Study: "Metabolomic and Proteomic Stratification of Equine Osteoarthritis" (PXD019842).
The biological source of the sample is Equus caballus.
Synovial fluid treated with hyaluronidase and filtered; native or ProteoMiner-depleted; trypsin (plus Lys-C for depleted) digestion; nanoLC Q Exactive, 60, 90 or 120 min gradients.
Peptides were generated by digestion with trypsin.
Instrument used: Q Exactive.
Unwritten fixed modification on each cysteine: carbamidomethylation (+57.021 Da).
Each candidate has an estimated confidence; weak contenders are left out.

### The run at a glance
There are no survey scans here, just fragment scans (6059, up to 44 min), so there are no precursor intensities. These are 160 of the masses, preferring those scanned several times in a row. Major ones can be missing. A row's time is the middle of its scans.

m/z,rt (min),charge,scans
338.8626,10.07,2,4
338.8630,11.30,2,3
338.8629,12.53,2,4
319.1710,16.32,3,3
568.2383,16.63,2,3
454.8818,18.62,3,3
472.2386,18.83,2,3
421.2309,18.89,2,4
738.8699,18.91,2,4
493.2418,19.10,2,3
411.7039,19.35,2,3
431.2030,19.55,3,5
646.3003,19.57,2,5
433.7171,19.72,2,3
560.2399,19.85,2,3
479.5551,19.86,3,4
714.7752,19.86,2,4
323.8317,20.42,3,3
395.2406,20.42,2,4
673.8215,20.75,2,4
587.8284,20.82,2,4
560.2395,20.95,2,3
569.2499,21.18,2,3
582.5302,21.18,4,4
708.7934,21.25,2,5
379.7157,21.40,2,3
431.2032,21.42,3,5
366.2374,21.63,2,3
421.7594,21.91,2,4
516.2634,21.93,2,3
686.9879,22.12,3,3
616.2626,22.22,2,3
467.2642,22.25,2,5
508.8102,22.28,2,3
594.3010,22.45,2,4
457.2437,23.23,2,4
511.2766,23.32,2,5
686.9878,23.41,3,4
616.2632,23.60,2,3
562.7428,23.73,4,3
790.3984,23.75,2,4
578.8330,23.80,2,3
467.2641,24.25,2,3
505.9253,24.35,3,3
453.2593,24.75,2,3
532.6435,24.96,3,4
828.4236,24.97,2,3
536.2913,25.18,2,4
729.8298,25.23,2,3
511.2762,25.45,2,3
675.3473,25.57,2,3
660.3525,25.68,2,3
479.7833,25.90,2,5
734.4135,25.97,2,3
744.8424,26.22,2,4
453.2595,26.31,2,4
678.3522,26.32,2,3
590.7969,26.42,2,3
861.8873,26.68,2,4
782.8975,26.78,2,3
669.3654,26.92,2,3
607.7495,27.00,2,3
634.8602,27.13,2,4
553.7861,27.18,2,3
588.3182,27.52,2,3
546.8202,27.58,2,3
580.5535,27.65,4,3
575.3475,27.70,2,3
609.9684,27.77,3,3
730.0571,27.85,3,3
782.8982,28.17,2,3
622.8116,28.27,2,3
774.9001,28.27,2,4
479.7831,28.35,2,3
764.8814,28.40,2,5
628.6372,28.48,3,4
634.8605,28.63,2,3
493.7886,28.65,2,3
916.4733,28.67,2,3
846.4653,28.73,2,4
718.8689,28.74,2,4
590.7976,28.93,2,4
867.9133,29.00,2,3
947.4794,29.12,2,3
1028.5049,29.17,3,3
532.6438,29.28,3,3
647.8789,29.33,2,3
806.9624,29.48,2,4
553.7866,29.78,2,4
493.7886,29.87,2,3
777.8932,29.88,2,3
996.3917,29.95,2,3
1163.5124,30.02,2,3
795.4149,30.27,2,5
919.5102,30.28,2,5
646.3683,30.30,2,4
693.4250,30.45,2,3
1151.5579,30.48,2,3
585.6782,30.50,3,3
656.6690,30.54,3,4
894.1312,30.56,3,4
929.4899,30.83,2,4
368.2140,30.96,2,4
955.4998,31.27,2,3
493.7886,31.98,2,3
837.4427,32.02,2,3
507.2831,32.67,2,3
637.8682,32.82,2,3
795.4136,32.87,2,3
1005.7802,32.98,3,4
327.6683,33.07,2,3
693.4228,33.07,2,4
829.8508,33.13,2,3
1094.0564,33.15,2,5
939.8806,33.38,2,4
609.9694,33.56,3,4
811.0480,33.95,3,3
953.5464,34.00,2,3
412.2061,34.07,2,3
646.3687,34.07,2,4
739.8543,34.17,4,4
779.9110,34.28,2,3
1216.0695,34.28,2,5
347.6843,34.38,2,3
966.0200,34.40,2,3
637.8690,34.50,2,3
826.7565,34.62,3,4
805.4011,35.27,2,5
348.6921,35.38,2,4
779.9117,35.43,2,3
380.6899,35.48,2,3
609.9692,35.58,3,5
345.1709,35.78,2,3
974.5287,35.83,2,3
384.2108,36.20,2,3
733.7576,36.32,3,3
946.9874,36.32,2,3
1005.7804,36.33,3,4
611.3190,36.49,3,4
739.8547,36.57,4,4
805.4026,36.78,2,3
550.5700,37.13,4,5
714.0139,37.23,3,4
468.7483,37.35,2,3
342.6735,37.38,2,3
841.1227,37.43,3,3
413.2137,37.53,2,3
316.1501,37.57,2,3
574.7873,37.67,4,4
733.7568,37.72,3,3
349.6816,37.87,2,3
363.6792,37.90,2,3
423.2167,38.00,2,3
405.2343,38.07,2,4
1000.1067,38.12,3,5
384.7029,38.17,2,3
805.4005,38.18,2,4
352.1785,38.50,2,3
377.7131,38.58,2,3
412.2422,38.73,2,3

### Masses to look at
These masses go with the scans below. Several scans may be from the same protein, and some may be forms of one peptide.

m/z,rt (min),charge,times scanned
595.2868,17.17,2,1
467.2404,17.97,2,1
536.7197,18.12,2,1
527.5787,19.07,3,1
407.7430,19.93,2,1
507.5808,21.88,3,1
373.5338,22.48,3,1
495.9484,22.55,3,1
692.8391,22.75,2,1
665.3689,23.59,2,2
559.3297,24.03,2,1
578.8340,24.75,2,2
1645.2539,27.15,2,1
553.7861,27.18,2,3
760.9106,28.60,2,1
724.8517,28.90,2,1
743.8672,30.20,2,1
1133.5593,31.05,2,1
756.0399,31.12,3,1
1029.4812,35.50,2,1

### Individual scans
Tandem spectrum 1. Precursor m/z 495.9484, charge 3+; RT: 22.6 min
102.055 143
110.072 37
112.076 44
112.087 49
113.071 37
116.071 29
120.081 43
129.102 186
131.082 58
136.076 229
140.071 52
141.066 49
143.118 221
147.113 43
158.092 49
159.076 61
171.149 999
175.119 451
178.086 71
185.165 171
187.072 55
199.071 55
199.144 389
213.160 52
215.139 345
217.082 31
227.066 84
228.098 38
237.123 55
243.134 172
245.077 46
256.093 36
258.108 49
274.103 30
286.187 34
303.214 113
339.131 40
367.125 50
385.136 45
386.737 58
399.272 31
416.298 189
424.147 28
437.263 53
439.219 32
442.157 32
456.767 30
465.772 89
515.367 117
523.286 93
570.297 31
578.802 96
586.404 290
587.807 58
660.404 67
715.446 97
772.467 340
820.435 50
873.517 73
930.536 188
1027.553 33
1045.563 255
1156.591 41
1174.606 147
Ion assignments: [(175.12, "y1"), (303.21, "y2"), (416.30, "y3"), (515.37, "y4"), (586.40, "y5"), (715.45, "y6"), (772.47, "y7"), (386.74, "y7^2+"), (873.52, "y8"), (437.26, "y8^2+"), (930.54, "y9"), (465.77, "y9^2+"), (1045.56, "y10"), (523.29, "y10^2+"), (1174.61, "y11"), (587.81, "y11^2+"), (199.14, "b2"), (158.09, "y1-NH3"), (286.19, "y2-NH3"), (399.27, "y3-NH3"), (456.77, "y9-H2O^2+"), (1027.55, "y10-H2O"), (1156.59, "y11-H2O"), (578.80, "y11-H2O^2+"), (171.15, "a2"), (131.08, "int(GT-CO)"), (141.07, "int(GT-H2O)"), (159.08, "int(GT)"), (185.17, "int(VI-CO)"), (187.07, "int(GE)"), (213.16, "int(VI)"), (215.14, "int(IE-CO)"), (217.08, "int(ED-CO)"), (227.07, "int(ED-H2O)"), (243.13, "int(IE)"), (245.08, "int(ED)"), (256.09, "int(DGT-H2O)"), (258.11, "int(GEA)"), (274.10, "int(DGT)"), (102.06, "imm. E"), (112.09, "imm. R-NH3")]
Possible sequences:
1. VVIEDGTGEAVLKR [99%]
Protein: Complement C3 (C3, A0A9L0RG95)

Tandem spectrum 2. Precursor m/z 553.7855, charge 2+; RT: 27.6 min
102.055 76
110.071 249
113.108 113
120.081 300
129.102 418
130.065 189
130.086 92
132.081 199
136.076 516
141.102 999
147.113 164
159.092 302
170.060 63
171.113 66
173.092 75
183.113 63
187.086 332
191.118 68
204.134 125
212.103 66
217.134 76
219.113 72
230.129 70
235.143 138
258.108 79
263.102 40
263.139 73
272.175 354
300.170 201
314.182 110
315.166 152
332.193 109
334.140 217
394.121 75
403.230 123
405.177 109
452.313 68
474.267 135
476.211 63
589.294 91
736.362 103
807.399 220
Ion assignments: [(147.11, "y1"), (204.13, "y2"), (332.19, "y3"), (403.23, "y4"), (474.27, "y5"), (589.29, "y6"), (736.36, "y7"), (807.40, "y8"), (300.17, "b2"), (129.10, "y1-H2O"), (130.09, "y1-NH3"), (314.18, "y3-H2O"), (315.17, "y3-NH3"), (272.18, "a2"), (258.11, "int(DAA)"), (334.14, "int(AFD)"), (405.18, "int(AFDA)"), (120.08, "imm. F"), (159.09, "imm. W")]
Possible sequences:
1. LWAFDAAQGK [99%]
Protein: Protein AMBP (AMBP, A0A5F5PEG5)

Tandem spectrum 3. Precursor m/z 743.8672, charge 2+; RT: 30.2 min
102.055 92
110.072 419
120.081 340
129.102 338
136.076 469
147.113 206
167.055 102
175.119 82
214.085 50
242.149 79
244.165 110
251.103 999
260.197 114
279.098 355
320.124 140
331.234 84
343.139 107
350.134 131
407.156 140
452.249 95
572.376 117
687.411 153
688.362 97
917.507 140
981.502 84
Ion assignments: [(147.11, "y1"), (260.20, "y2"), (331.23, "y3"), (572.38, "y6"), (981.50, "y9"), (279.10, "b2"), (350.13, "b3"), (407.16, "b4"), (129.10, "y1-H2O"), (917.51, "y9-CH4SO"), (251.10, "a2"), (242.15, "int(AGL)"), (120.08, "imm. F"), (136.08, "imm. Y")]
Possible sequences:
1. DYAGVFM[Oxidation]DAGLALK [99%]
Protein: Complement C3 (C3, A0A9L0RG95)

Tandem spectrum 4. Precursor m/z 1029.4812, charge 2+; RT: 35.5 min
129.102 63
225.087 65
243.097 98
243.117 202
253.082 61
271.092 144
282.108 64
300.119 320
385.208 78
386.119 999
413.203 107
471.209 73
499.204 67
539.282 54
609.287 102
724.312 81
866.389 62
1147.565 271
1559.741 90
Ion assignments: [(609.29, "y5"), (724.31, "y6"), (866.39, "y8"), (1147.57, "y11"), (271.09, "b2"), (386.12, "b3"), (499.20, "b4"), (129.10, "y1-H2O"), (253.08, "b2-H2O"), (243.10, "a2"), (471.21, "a4"), (282.11, "int(PSD-H2O)"), (300.12, "int(PSD)"), (413.20, "int(DLPS)"), (539.28, "int(PALAAD)")]
Possible sequences:
1. [Delta:H(2)C(2)]-EDDLPSDLPALAADFAEDK [40%]
Protein: Albumin (ALB, P35747), if the peptide is right

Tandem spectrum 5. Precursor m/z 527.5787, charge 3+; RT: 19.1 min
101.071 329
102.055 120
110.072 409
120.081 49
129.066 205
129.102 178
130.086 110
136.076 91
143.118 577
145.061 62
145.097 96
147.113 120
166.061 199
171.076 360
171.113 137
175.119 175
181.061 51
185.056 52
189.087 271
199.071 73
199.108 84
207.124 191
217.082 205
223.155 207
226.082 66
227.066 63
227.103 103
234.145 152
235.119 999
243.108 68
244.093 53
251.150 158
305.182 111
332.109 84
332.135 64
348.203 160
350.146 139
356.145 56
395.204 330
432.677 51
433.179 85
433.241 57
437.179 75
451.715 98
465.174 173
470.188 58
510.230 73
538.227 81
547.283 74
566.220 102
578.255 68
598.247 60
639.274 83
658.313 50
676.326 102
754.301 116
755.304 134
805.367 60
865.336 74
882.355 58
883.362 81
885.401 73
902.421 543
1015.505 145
Ion assignments: [(147.11, "y1"), (234.15, "y2"), (305.18, "y3"), (433.24, "y4"), (547.28, "y5"), (676.33, "y6"), (805.37, "y7"), (902.42, "y8"), (451.72, "y8^2+"), (1015.51, "y9"), (217.08, "b2"), (332.11, "b3"), (566.22, "b5"), (129.10, "y1-H2O"), (130.09, "y1-NH3"), (658.31, "y6-H2O"), (885.40, "y8-NH3"), (199.07, "b2-H2O"), (189.09, "a2"), (538.23, "a5"), (348.20, "int(PHL)"), (350.15, "int(DPH)"), (356.15, "int(PEE)"), (465.17, "int(DDPH)"), (470.19, "int(PEEN)"), (598.25, "int(PEENQ)"), (101.07, "imm. Q"), (102.06, "imm. E"), (110.07, "imm. H")]
Possible sequences:
1. TDDPHLPEENQASK [99%]
Protein: Complement C5 (C5, A0A9L0RMF3)
Another precursor seems to contribute: GLQDEDGYR (2+), giving b2 171.11, y1 175.12, y3 395.20, y4 510.23, y5 639.27, y6 754.30, y7 882.36

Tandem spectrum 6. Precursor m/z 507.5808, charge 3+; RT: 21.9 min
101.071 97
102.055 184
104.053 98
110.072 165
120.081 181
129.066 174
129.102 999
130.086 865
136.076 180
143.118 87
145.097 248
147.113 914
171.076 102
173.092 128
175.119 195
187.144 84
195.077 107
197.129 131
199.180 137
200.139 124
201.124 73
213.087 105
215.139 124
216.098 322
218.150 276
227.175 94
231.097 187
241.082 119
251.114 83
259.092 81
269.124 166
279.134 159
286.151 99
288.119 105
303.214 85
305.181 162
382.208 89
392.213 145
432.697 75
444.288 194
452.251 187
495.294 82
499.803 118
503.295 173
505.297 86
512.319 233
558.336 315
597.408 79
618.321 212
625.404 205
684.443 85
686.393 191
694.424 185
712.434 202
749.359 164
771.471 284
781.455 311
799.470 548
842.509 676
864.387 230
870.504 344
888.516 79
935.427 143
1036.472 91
Ion assignments: [(147.11, "y1"), (303.21, "y2"), (503.30, "y4"), (618.32, "y5"), (749.36, "y6"), (864.39, "y7"), (432.70, "y7^2+"), (935.43, "y8"), (1036.47, "y9"), (259.09, "b2"), (129.10, "y1-H2O"), (130.09, "y1-NH3"), (241.08, "b2-H2O"), (102.06, "a1"), (231.10, "a2"), (288.12, "int(TAD)"), (104.05, "imm. M")]
Possible sequences:
1. EEILTADMDAERK [99%]
Protein: Complement factor I (CFI, A0A9L0RE17)

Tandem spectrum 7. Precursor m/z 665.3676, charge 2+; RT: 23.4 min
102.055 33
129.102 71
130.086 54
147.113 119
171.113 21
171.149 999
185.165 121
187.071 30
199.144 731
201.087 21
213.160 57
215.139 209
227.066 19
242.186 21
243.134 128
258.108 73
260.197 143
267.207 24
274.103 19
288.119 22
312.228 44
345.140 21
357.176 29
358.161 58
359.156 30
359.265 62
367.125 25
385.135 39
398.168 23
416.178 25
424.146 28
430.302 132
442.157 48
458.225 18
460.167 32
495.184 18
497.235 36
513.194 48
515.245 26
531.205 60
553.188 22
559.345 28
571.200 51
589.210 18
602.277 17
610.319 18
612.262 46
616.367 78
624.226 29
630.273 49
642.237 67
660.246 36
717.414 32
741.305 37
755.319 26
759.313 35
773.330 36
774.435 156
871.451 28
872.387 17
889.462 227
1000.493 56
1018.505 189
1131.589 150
Against scan 1, this peptide measures about 156.10 Da lighter. Shared peaks include that scan's b2. Moved by the same mass: scan 1's y2 to 147.11 (y1 here), y3 to 260.20 (y2 here), y4 to 359.27 (y3 here), y5 to 430.30 (y4 here), y6 to 559.35 (y5 here).
Ion assignments: [(147.11, "y1"), (260.20, "y2"), (359.27, "y3"), (430.30, "y4"), (559.35, "y5"), (616.37, "y6"), (717.41, "y7"), (774.44, "y8"), (889.46, "y9"), (1018.51, "y10"), (1131.59, "y11"), (199.14, "b2"), (312.23, "b3"), (129.10, "y1-H2O"), (130.09, "y1-NH3"), (242.19, "y2-H2O"), (871.45, "y9-H2O"), (1000.49, "y10-H2O"), (171.15, "a2"), (171.11, "int(AV)"), (185.17, "int(VI-CO)"), (187.07, "int(GE)"), (201.09, "int(EA)"), (213.16, "int(VI)"), (215.14, "int(IE-CO)"), (243.13, "int(IE)"), (258.11, "int(GEA)"), (274.10, "int(DGT)"), (288.12, "int(TGE)"), (345.14, "int(GTGE)"), (357.18, "int(GEAV)"), (358.16, "int(IED)"), (359.16, "int(TGEA)"), (102.06, "imm. E")]
Possible sequences:
1. VVIEDGTGEAVLK [99%]
Protein: Complement C3 (C3, A0A9L0RG95)

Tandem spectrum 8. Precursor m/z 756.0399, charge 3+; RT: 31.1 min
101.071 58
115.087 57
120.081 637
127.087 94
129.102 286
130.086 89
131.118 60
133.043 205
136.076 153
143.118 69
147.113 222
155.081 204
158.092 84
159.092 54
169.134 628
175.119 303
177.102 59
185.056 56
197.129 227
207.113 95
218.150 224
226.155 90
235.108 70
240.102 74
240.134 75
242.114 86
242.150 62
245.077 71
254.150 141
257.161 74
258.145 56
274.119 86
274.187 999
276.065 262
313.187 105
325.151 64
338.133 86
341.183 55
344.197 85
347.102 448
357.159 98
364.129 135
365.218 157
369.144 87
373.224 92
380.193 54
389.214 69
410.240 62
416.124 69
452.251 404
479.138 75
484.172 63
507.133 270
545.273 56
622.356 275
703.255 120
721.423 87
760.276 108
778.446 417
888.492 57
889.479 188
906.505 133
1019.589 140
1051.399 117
Ion assignments: [(147.11, "y1"), (218.15, "y2"), (365.22, "y3"), (452.25, "y4"), (622.36, "y6"), (721.42, "y7"), (778.45, "y8"), (906.51, "y9"), (1019.59, "y10"), (276.07, "b2"), (347.10, "b3"), (507.13, "b4"), (703.26, "b6"), (760.28, "b7"), (1051.40, "b10"), (129.10, "y1-H2O"), (130.09, "y1-NH3"), (888.49, "y9-H2O"), (889.48, "y9-NH3"), (133.04, "a1"), (479.14, "a4"), (127.09, "int(GP-CO)"), (155.08, "int(GP)"), (169.13, "int(PV-CO)"), (197.13, "int(PV)"), (207.11, "int(FS-CO)"), (235.11, "int(FS)"), (240.13, "int(GIS-H2O)"), (242.11, "int(SGP)"), (242.15, "int(LQ)"), (254.15, "int(PVG)"), (258.15, "int(GIS)"), (341.18, "int(SGPV)"), (357.16, "int(CPV)"), (545.27, "int(PVGFSG)"), (101.07, "imm. Q"), (120.08, "imm. F")]
Possible sequences:
1. CDACPVGFSGPVLQGVGISFAK [99%]
Protein: Thrombospondin-4 (THBS4, F7E0P3)

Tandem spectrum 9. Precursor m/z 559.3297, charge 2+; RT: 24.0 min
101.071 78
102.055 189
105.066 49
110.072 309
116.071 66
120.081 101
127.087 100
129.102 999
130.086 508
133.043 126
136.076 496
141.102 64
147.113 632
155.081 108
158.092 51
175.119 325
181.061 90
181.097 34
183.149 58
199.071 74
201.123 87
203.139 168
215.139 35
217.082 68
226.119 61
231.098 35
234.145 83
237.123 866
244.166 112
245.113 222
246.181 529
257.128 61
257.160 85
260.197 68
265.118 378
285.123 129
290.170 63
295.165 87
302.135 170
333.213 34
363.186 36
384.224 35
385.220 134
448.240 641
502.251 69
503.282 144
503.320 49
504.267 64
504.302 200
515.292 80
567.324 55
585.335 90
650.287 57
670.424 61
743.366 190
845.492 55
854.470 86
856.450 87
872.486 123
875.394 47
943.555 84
Ion assignments: no ion series assigned
Possible sequences: no peptide assigned

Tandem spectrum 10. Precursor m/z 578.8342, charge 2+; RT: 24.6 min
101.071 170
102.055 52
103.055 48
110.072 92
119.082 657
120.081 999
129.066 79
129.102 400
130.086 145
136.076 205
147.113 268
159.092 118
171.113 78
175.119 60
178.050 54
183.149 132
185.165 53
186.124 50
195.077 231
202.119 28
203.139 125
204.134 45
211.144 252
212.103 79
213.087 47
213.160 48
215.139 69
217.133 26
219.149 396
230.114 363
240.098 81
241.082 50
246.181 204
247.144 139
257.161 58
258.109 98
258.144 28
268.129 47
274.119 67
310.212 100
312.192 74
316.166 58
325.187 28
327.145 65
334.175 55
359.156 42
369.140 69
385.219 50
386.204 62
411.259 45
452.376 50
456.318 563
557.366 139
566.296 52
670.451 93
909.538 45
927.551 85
Ion assignments: [(147.11, "y1"), (246.18, "y2"), (456.32, "y4"), (557.37, "y5"), (670.45, "y6"), (927.55, "y8"), (230.11, "b2"), (359.16, "b3"), (129.10, "y1-H2O"), (130.09, "y1-NH3"), (909.54, "y8-H2O"), (212.10, "b2-H2O"), (213.09, "b2-NH3"), (202.12, "a2"), (310.21, "int(PLV)"), (312.19, "int(LTP)"), (411.26, "int(TPLV)"), (101.07, "imm. Q"), (102.06, "imm. E")]
Possible sequences:
1. TQEQLTPLVK [99%]
Protein: Apolipoprotein A-II (APOA2, P83704)

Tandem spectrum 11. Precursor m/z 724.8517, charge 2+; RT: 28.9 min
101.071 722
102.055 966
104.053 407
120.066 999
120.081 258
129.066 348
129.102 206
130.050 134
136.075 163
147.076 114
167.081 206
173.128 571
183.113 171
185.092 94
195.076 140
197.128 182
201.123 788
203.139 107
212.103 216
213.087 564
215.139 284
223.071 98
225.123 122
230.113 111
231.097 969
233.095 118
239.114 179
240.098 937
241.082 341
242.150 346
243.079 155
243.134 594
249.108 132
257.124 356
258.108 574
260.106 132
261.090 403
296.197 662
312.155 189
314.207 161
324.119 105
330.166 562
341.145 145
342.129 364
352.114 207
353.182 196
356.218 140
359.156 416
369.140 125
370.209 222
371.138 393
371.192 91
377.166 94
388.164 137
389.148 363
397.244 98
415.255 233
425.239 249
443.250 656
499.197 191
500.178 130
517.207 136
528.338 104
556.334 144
Ion assignments: [(120.07, "y1"), (249.11, "y2"), (377.17, "y3"), (201.12, "b2"), (314.21, "b3"), (443.25, "b4"), (556.33, "b5"), (102.06, "y1-H2O"), (231.10, "y2-H2O"), (359.16, "y3-H2O"), (183.11, "b2-H2O"), (296.20, "b3-H2O"), (425.24, "b4-H2O"), (173.13, "a2"), (415.26, "a4"), (528.34, "a5"), (312.16, "int(SLE-H2O)"), (330.17, "int(SLE)"), (353.18, "int(EIQ-H2O)"), (356.22, "int(LEI)"), (370.21, "int(IQQ)"), (371.14, "int(QME-H2O)"), (371.19, "int(EIQ)"), (388.16, "int(QQM)"), (389.15, "int(QME)"), (517.21, "int(QQME)"), (101.07, "imm. Q"), (104.05, "imm. M")]
Possible sequences:
1. LSLEIQQMEQET [99%]
Protein: Sushi domain-containing protein (LOC106783161, F6YWC0)

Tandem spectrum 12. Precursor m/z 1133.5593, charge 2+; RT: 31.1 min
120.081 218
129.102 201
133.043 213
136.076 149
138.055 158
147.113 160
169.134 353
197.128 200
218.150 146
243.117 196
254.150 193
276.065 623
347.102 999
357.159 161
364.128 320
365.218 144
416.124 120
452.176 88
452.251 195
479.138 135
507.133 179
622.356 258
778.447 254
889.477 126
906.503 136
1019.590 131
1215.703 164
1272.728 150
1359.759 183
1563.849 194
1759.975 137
The same neutral mass as scan 8, in a different charge state and at about the same time. The peaks in common include scan 8's y1, y2, y3, y4, y6, y8, y9 and y10.
Ion assignments: [(147.11, "y1"), (218.15, "y2"), (365.22, "y3"), (452.25, "y4"), (622.36, "y6"), (778.45, "y8"), (906.50, "y9"), (1019.59, "y10"), (1215.70, "y12"), (1272.73, "y13"), (1359.76, "y14"), (1563.85, "y16"), (1759.98, "y18"), (276.07, "b2"), (347.10, "b3"), (507.13, "b4"), (129.10, "y1-H2O"), (889.48, "y9-NH3"), (133.04, "a1"), (479.14, "a4"), (169.13, "int(PV-CO)"), (197.13, "int(PV)"), (254.15, "int(PVG)"), (357.16, "int(CPV)"), (120.08, "imm. F")]
Possible sequences:
1. CDACPVGFSGPVLQGVGISFAK [99%]
Protein: Thrombospondin-4 (THBS4, F7E0P3)

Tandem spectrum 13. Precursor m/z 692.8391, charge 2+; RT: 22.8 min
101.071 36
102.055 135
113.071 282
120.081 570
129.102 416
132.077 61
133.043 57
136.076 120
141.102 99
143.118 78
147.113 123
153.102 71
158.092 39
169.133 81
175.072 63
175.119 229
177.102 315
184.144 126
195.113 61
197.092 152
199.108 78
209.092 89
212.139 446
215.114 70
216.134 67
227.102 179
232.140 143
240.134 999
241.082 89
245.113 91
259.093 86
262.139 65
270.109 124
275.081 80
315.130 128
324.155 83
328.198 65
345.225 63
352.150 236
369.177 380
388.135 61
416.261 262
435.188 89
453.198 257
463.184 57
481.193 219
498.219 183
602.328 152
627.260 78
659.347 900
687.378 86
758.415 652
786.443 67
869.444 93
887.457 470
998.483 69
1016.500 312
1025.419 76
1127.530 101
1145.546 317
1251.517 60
Ion assignments: [(175.12, "y1"), (232.14, "y2"), (345.23, "y3"), (416.26, "y4"), (602.33, "y6"), (659.35, "y7"), (758.42, "y8"), (887.46, "y9"), (1016.50, "y10"), (1145.55, "y11"), (240.13, "b2"), (369.18, "b3"), (498.22, "b4"), (627.26, "b5"), (158.09, "y1-NH3"), (215.11, "y2-NH3"), (328.20, "y3-NH3"), (869.44, "y9-H2O"), (998.48, "y10-H2O"), (1127.53, "y11-H2O"), (352.15, "b3-NH3"), (481.19, "b4-NH3"), (212.14, "a2"), (241.08, "int(EE-H2O)"), (259.09, "int(EE)"), (315.13, "int(GGEA)"), (388.14, "int(EEE)"), (102.06, "imm. E")]
Possible sequences:
1. [Delta:H(2)C(2)]-VNEEEVGGEALGR [85%]
Protein: Hemoglobin subunit beta (HBB, P02062) (or a close relative)

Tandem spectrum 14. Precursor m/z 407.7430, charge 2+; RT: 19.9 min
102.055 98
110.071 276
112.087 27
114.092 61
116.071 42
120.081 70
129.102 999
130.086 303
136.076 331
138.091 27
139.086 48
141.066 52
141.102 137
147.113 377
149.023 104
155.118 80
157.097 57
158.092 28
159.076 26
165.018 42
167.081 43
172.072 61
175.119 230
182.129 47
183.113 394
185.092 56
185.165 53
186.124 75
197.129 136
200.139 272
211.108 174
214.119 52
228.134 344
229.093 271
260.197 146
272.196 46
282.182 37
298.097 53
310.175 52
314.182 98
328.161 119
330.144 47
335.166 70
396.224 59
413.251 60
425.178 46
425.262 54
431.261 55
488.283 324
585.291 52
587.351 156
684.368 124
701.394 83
Ion assignments: [(147.11, "y1"), (260.20, "y2"), (431.26, "y4"), (488.28, "y5"), (587.35, "y6"), (701.39, "y7"), (228.13, "b2"), (129.10, "y1-H2O"), (130.09, "y1-NH3"), (413.25, "y4-H2O"), (684.37, "y7-NH3"), (211.11, "b2-NH3"), (310.18, "b3-NH3"), (200.14, "a2"), (214.12, "int(VGG)"), (229.09, "int(GGN)"), (328.16, "int(NVGG)")]
Possible sequences:
1. LNVGGNIK [99%]
Protein: Apolipoprotein B (APOB, A0A3Q2HRX3)

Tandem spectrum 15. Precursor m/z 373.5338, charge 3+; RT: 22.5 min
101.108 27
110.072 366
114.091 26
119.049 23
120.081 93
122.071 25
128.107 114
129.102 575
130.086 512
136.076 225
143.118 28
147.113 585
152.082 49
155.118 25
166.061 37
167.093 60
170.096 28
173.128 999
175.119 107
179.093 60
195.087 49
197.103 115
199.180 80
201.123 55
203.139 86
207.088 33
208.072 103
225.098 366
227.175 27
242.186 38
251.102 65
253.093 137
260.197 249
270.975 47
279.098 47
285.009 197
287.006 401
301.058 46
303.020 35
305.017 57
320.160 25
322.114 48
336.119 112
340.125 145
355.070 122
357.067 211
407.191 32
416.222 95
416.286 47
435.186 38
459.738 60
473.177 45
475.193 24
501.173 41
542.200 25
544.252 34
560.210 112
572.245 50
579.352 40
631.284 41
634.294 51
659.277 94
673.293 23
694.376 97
Ion assignments: [(147.11, "y1"), (260.20, "y2"), (416.29, "y4"), (579.35, "y5"), (694.38, "y6"), (416.22, "y7^2+"), (459.74, "y8^2+"), (201.12, "b2"), (129.10, "y1-H2O"), (130.09, "y1-NH3"), (242.19, "y2-H2O"), (173.13, "a2"), (197.10, "int(SH-CO)"), (207.09, "int(SH-H2O)"), (225.10, "int(SH)"), (251.10, "int(DY-CO)"), (253.09, "int(HD)"), (279.10, "int(DY)"), (320.16, "int(YGV)"), (322.11, "int(SHD-H2O)"), (336.12, "int(DYG)"), (340.13, "int(SHD)"), (435.19, "int(DYGV)"), (473.18, "int(HDYG)"), (101.11, "imm. K"), (110.07, "imm. H"), (136.08, "imm. Y")]
Possible sequences:
1. SLSHDYGVLK [99%]
Protein: Peroxiredoxin-2 (PRDX2, F7BFT1)

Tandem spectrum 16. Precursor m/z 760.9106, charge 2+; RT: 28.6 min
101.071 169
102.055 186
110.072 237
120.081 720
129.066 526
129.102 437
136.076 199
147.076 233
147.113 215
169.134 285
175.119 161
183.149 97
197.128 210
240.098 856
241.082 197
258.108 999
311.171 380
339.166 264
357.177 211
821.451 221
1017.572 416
Ion assignments: [(147.11, "y1"), (821.45, "y8"), (1017.57, "y10"), (258.11, "b2"), (357.18, "b3"), (129.10, "y1-H2O"), (240.10, "b2-H2O"), (241.08, "b2-NH3"), (339.17, "b3-H2O"), (102.06, "a1"), (169.13, "int(PV-CO)"), (197.13, "int(PV)"), (101.07, "imm. Q"), (120.08, "imm. F")]
Possible sequences:
1. EQVFPVTGGFQALK [90%]
Protein: Anthrax toxin receptor (ANTXR2, A0A3Q2KJU5)

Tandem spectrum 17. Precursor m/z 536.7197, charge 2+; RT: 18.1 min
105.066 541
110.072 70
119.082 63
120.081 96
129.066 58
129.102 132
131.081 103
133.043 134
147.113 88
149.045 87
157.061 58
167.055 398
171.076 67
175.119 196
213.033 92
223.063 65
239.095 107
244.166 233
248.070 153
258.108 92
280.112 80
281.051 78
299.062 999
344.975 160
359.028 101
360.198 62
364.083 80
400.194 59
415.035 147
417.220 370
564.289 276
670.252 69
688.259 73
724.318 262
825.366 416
Ion assignments: [(175.12, "y1"), (360.20, "y3"), (417.22, "y4"), (564.29, "y5"), (724.32, "y6"), (825.37, "y7"), (248.07, "b2"), (400.19, "y4-NH3"), (120.08, "imm. F"), (133.04, "imm. C(cam)")]
Possible sequences:
1. SCTCFGGQR [99%]
Protein: Fibronectin (FN1, Q28377)

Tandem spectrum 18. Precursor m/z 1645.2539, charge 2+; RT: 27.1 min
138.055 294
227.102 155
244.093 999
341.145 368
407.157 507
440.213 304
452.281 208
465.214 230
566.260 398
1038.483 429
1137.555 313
Ion assignments: [(465.21, "y4"), (566.26, "y5"), (1038.48, "y10"), (1137.56, "y11"), (244.09, "b2"), (407.16, "b3"), (227.10, "int(EP)"), (341.15, "int(PEN)"), (440.21, "int(PENV)")]
Possible sequences:
1. DQYVEPENVAVQCDSGYVVVGSQSITCSAK [60%]
Protein: Sushi domain-containing protein (LOC106783161, F6YWC0), if the peptide is right

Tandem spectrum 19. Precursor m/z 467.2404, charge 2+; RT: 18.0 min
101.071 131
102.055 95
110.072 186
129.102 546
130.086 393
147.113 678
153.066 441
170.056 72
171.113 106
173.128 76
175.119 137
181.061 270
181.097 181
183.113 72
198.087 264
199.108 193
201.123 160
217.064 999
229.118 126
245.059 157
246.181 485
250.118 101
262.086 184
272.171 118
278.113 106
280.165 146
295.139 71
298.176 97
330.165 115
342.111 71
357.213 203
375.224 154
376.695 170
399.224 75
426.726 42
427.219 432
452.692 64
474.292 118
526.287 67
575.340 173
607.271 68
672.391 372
Ion assignments: [(147.11, "y1"), (246.18, "y2"), (375.22, "y3"), (474.29, "y4"), (575.34, "y5"), (672.39, "y6"), (262.09, "b2"), (129.10, "y1-H2O"), (130.09, "y1-NH3"), (357.21, "y3-H2O"), (198.09, "b2-CH4SO"), (245.06, "b2-NH3"), (295.14, "b3-CH4SO"), (342.11, "b3-NH3"), (280.17, "int(PTV-H2O)"), (298.18, "int(PTV)"), (330.17, "int(TVE)"), (427.22, "int(PTVE)"), (526.29, "int(PTVEV)"), (102.06, "imm. E")]
Possible sequences:
1. M[Oxidation]NPTVEVK [99%]
Protein: Thiol proteinase inhibitor (KNG1, A0A5F5PUE2)

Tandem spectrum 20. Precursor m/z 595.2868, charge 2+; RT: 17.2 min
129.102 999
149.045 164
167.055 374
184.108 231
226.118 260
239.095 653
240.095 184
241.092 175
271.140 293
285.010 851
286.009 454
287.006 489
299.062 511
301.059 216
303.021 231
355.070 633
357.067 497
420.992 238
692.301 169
Ion assignments: no ion series assigned
Possible sequences:
1. KEHFWSIDQ [55%]
Protein: Myoferlin (MYOF, F7A3J0), if the peptide is right

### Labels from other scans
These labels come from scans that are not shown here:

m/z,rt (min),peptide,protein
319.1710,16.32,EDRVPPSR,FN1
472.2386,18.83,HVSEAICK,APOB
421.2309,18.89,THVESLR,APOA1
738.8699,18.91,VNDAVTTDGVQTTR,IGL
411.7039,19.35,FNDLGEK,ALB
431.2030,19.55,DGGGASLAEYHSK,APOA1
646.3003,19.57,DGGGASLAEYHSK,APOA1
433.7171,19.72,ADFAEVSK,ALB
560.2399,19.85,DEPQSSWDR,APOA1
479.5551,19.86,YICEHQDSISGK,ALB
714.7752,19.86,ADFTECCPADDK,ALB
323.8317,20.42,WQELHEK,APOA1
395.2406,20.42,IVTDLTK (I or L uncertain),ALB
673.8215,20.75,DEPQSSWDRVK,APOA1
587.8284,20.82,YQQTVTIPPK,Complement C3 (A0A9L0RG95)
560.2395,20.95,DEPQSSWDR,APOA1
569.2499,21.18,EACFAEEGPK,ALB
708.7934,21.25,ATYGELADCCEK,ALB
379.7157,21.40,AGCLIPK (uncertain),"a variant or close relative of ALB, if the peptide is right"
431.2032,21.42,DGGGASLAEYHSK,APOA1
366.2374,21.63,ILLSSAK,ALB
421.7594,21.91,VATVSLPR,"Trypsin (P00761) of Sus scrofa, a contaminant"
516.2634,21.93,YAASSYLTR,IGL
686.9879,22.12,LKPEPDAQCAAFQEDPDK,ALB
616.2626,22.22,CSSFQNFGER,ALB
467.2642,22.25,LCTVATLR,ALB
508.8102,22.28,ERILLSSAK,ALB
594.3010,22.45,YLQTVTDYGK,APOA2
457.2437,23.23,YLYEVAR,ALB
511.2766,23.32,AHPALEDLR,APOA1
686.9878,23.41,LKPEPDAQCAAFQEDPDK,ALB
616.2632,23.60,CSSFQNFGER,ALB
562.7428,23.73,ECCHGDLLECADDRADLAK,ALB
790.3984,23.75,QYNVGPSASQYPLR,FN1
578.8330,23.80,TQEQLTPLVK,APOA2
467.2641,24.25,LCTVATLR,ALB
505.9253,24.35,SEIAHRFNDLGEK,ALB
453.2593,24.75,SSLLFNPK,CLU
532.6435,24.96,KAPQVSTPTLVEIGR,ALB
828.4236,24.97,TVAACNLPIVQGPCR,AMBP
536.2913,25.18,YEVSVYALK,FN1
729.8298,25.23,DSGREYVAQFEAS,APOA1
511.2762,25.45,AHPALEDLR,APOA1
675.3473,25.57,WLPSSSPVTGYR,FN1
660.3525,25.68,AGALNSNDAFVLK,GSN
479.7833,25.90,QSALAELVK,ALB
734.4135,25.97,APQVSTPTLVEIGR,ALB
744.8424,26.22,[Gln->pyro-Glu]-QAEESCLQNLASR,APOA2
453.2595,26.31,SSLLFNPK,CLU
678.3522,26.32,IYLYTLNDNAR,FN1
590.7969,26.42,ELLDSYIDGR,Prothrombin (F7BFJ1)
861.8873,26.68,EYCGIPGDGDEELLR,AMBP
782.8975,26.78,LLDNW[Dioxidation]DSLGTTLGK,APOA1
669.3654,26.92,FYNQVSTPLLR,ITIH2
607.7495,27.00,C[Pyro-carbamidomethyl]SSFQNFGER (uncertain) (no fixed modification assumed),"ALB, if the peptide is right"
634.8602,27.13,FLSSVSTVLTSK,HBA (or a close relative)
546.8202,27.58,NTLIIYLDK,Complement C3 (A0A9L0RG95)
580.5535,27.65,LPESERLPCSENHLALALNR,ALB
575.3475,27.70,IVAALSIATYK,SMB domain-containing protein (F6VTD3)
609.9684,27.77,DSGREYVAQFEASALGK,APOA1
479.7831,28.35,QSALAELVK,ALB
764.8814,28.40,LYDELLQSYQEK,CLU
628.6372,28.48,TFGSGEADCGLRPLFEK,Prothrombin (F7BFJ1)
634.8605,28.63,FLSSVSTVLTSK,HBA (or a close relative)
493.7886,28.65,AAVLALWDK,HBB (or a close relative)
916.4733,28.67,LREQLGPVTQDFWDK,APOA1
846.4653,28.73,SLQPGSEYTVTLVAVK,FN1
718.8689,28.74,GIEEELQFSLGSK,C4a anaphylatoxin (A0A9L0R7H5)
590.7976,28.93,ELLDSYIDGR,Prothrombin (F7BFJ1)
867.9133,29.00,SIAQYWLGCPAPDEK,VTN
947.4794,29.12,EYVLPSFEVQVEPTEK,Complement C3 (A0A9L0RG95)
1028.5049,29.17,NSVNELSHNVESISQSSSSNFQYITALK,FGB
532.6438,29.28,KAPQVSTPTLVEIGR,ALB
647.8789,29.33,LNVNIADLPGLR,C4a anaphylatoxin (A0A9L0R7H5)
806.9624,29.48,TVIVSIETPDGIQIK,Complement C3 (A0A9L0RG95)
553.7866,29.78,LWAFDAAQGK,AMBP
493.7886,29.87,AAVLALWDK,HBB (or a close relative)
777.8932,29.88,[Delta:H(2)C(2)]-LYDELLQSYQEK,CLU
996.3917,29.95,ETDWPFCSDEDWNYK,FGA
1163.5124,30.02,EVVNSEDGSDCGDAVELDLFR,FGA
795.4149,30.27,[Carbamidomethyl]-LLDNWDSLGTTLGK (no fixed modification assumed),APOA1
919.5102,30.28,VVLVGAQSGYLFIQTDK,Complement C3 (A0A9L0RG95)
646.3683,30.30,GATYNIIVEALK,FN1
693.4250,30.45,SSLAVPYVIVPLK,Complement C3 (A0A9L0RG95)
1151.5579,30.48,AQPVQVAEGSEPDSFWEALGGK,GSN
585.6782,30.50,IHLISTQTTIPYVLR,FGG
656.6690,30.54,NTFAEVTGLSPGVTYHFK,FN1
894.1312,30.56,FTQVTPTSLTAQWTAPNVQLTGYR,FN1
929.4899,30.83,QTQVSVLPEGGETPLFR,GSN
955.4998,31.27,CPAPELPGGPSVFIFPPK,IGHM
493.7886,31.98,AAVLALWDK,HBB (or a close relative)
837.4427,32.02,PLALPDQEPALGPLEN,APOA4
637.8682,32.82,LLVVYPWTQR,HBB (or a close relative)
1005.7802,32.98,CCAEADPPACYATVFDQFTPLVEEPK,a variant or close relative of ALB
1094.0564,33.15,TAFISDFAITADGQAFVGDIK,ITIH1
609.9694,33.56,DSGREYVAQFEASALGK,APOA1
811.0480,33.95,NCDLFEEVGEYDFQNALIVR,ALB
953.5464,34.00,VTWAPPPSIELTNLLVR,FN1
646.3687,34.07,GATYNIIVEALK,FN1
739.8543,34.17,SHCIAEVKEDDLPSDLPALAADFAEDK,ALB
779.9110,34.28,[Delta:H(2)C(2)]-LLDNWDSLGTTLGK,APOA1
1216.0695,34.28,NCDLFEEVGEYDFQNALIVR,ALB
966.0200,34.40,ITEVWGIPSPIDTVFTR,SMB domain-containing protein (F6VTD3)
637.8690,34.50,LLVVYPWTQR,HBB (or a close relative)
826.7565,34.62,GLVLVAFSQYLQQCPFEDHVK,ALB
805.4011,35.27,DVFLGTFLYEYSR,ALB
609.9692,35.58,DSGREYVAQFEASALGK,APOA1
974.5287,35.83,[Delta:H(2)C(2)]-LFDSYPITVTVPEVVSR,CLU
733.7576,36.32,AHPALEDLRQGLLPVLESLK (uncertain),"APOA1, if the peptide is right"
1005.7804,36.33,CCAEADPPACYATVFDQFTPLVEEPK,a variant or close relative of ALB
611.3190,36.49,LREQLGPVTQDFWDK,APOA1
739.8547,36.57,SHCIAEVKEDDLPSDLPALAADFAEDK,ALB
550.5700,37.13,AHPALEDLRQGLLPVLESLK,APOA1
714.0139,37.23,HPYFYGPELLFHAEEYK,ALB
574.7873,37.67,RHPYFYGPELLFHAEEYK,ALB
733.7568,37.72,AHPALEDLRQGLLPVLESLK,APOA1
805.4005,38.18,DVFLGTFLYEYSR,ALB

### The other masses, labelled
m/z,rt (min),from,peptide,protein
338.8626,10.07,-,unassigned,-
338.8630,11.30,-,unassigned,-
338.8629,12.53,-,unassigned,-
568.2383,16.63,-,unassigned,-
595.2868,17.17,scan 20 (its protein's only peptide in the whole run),KEHFWSIDQ (uncertain),"MYOF, if the peptide is right (rests on one peptide)"
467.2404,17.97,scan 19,M[Oxidation]NPTVEVK,KNG1
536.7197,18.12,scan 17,SCTCFGGQR,FN1
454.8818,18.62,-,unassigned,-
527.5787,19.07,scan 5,TDDPHLPEENQASK,Complement C5 (A0A9L0RMF3)
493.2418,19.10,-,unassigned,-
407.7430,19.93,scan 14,LNVGGNIK,APOB
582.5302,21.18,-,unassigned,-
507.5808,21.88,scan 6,EEILTADMDAERK,CFI
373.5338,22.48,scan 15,SLSHDYGVLK,PRDX2
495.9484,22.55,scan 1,VVIEDGTGEAVLKR,Complement C3 (A0A9L0RG95)
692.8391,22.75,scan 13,[Delta:H(2)C(2)]-VNEEEVGGEALGR,HBB (or a close relative)
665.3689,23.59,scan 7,VVIEDGTGEAVLK,Complement C3 (A0A9L0RG95)
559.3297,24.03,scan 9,unassigned,-
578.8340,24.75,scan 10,TQEQLTPLVK,APOA2
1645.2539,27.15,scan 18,DQYVEPENVAVQCDSGYVVVGSQSITCSAK (uncertain),"Sushi domain-containing protein (F6YWC0), if the peptide is right"
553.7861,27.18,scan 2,LWAFDAAQGK,AMBP
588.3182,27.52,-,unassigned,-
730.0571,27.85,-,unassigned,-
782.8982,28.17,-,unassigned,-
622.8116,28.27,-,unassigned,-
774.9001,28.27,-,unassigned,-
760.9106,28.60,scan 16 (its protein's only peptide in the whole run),EQVFPVTGGFQALK,ANTXR2 (rests on one peptide)
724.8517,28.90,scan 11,LSLEIQQMEQET,Sushi domain-containing protein (F6YWC0)
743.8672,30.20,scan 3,DYAGVFM[Oxidation]DAGLALK,Complement C3 (A0A9L0RG95)
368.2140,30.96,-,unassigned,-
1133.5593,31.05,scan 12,CDACPVGFSGPVLQGVGISFAK,THBS4
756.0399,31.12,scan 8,CDACPVGFSGPVLQGVGISFAK,THBS4
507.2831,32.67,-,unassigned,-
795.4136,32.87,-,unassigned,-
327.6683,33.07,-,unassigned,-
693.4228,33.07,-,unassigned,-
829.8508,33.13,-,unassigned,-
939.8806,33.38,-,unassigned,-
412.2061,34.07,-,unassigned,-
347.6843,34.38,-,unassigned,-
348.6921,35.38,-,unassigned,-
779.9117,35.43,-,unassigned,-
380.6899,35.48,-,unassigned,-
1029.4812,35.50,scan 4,[Delta:H(2)C(2)]-EDDLPSDLPALAADFAEDK (only a guess),"ALB, if the peptide is right"
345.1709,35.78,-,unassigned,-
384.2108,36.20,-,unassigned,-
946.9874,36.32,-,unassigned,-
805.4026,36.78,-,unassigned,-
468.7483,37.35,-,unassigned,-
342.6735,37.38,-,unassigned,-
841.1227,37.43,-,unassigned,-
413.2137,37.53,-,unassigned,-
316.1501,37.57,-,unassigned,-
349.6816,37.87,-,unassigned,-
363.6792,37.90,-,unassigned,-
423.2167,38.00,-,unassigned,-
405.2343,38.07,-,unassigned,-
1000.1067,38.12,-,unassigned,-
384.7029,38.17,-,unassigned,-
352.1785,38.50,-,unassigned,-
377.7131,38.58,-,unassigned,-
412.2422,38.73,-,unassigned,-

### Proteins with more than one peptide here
- Scans 1, 3 and 7: 3 peptides of Complement C3 (C3, A0A9L0RG95). These scans cover residues 364-377 and 706-719 of its 1736 residues.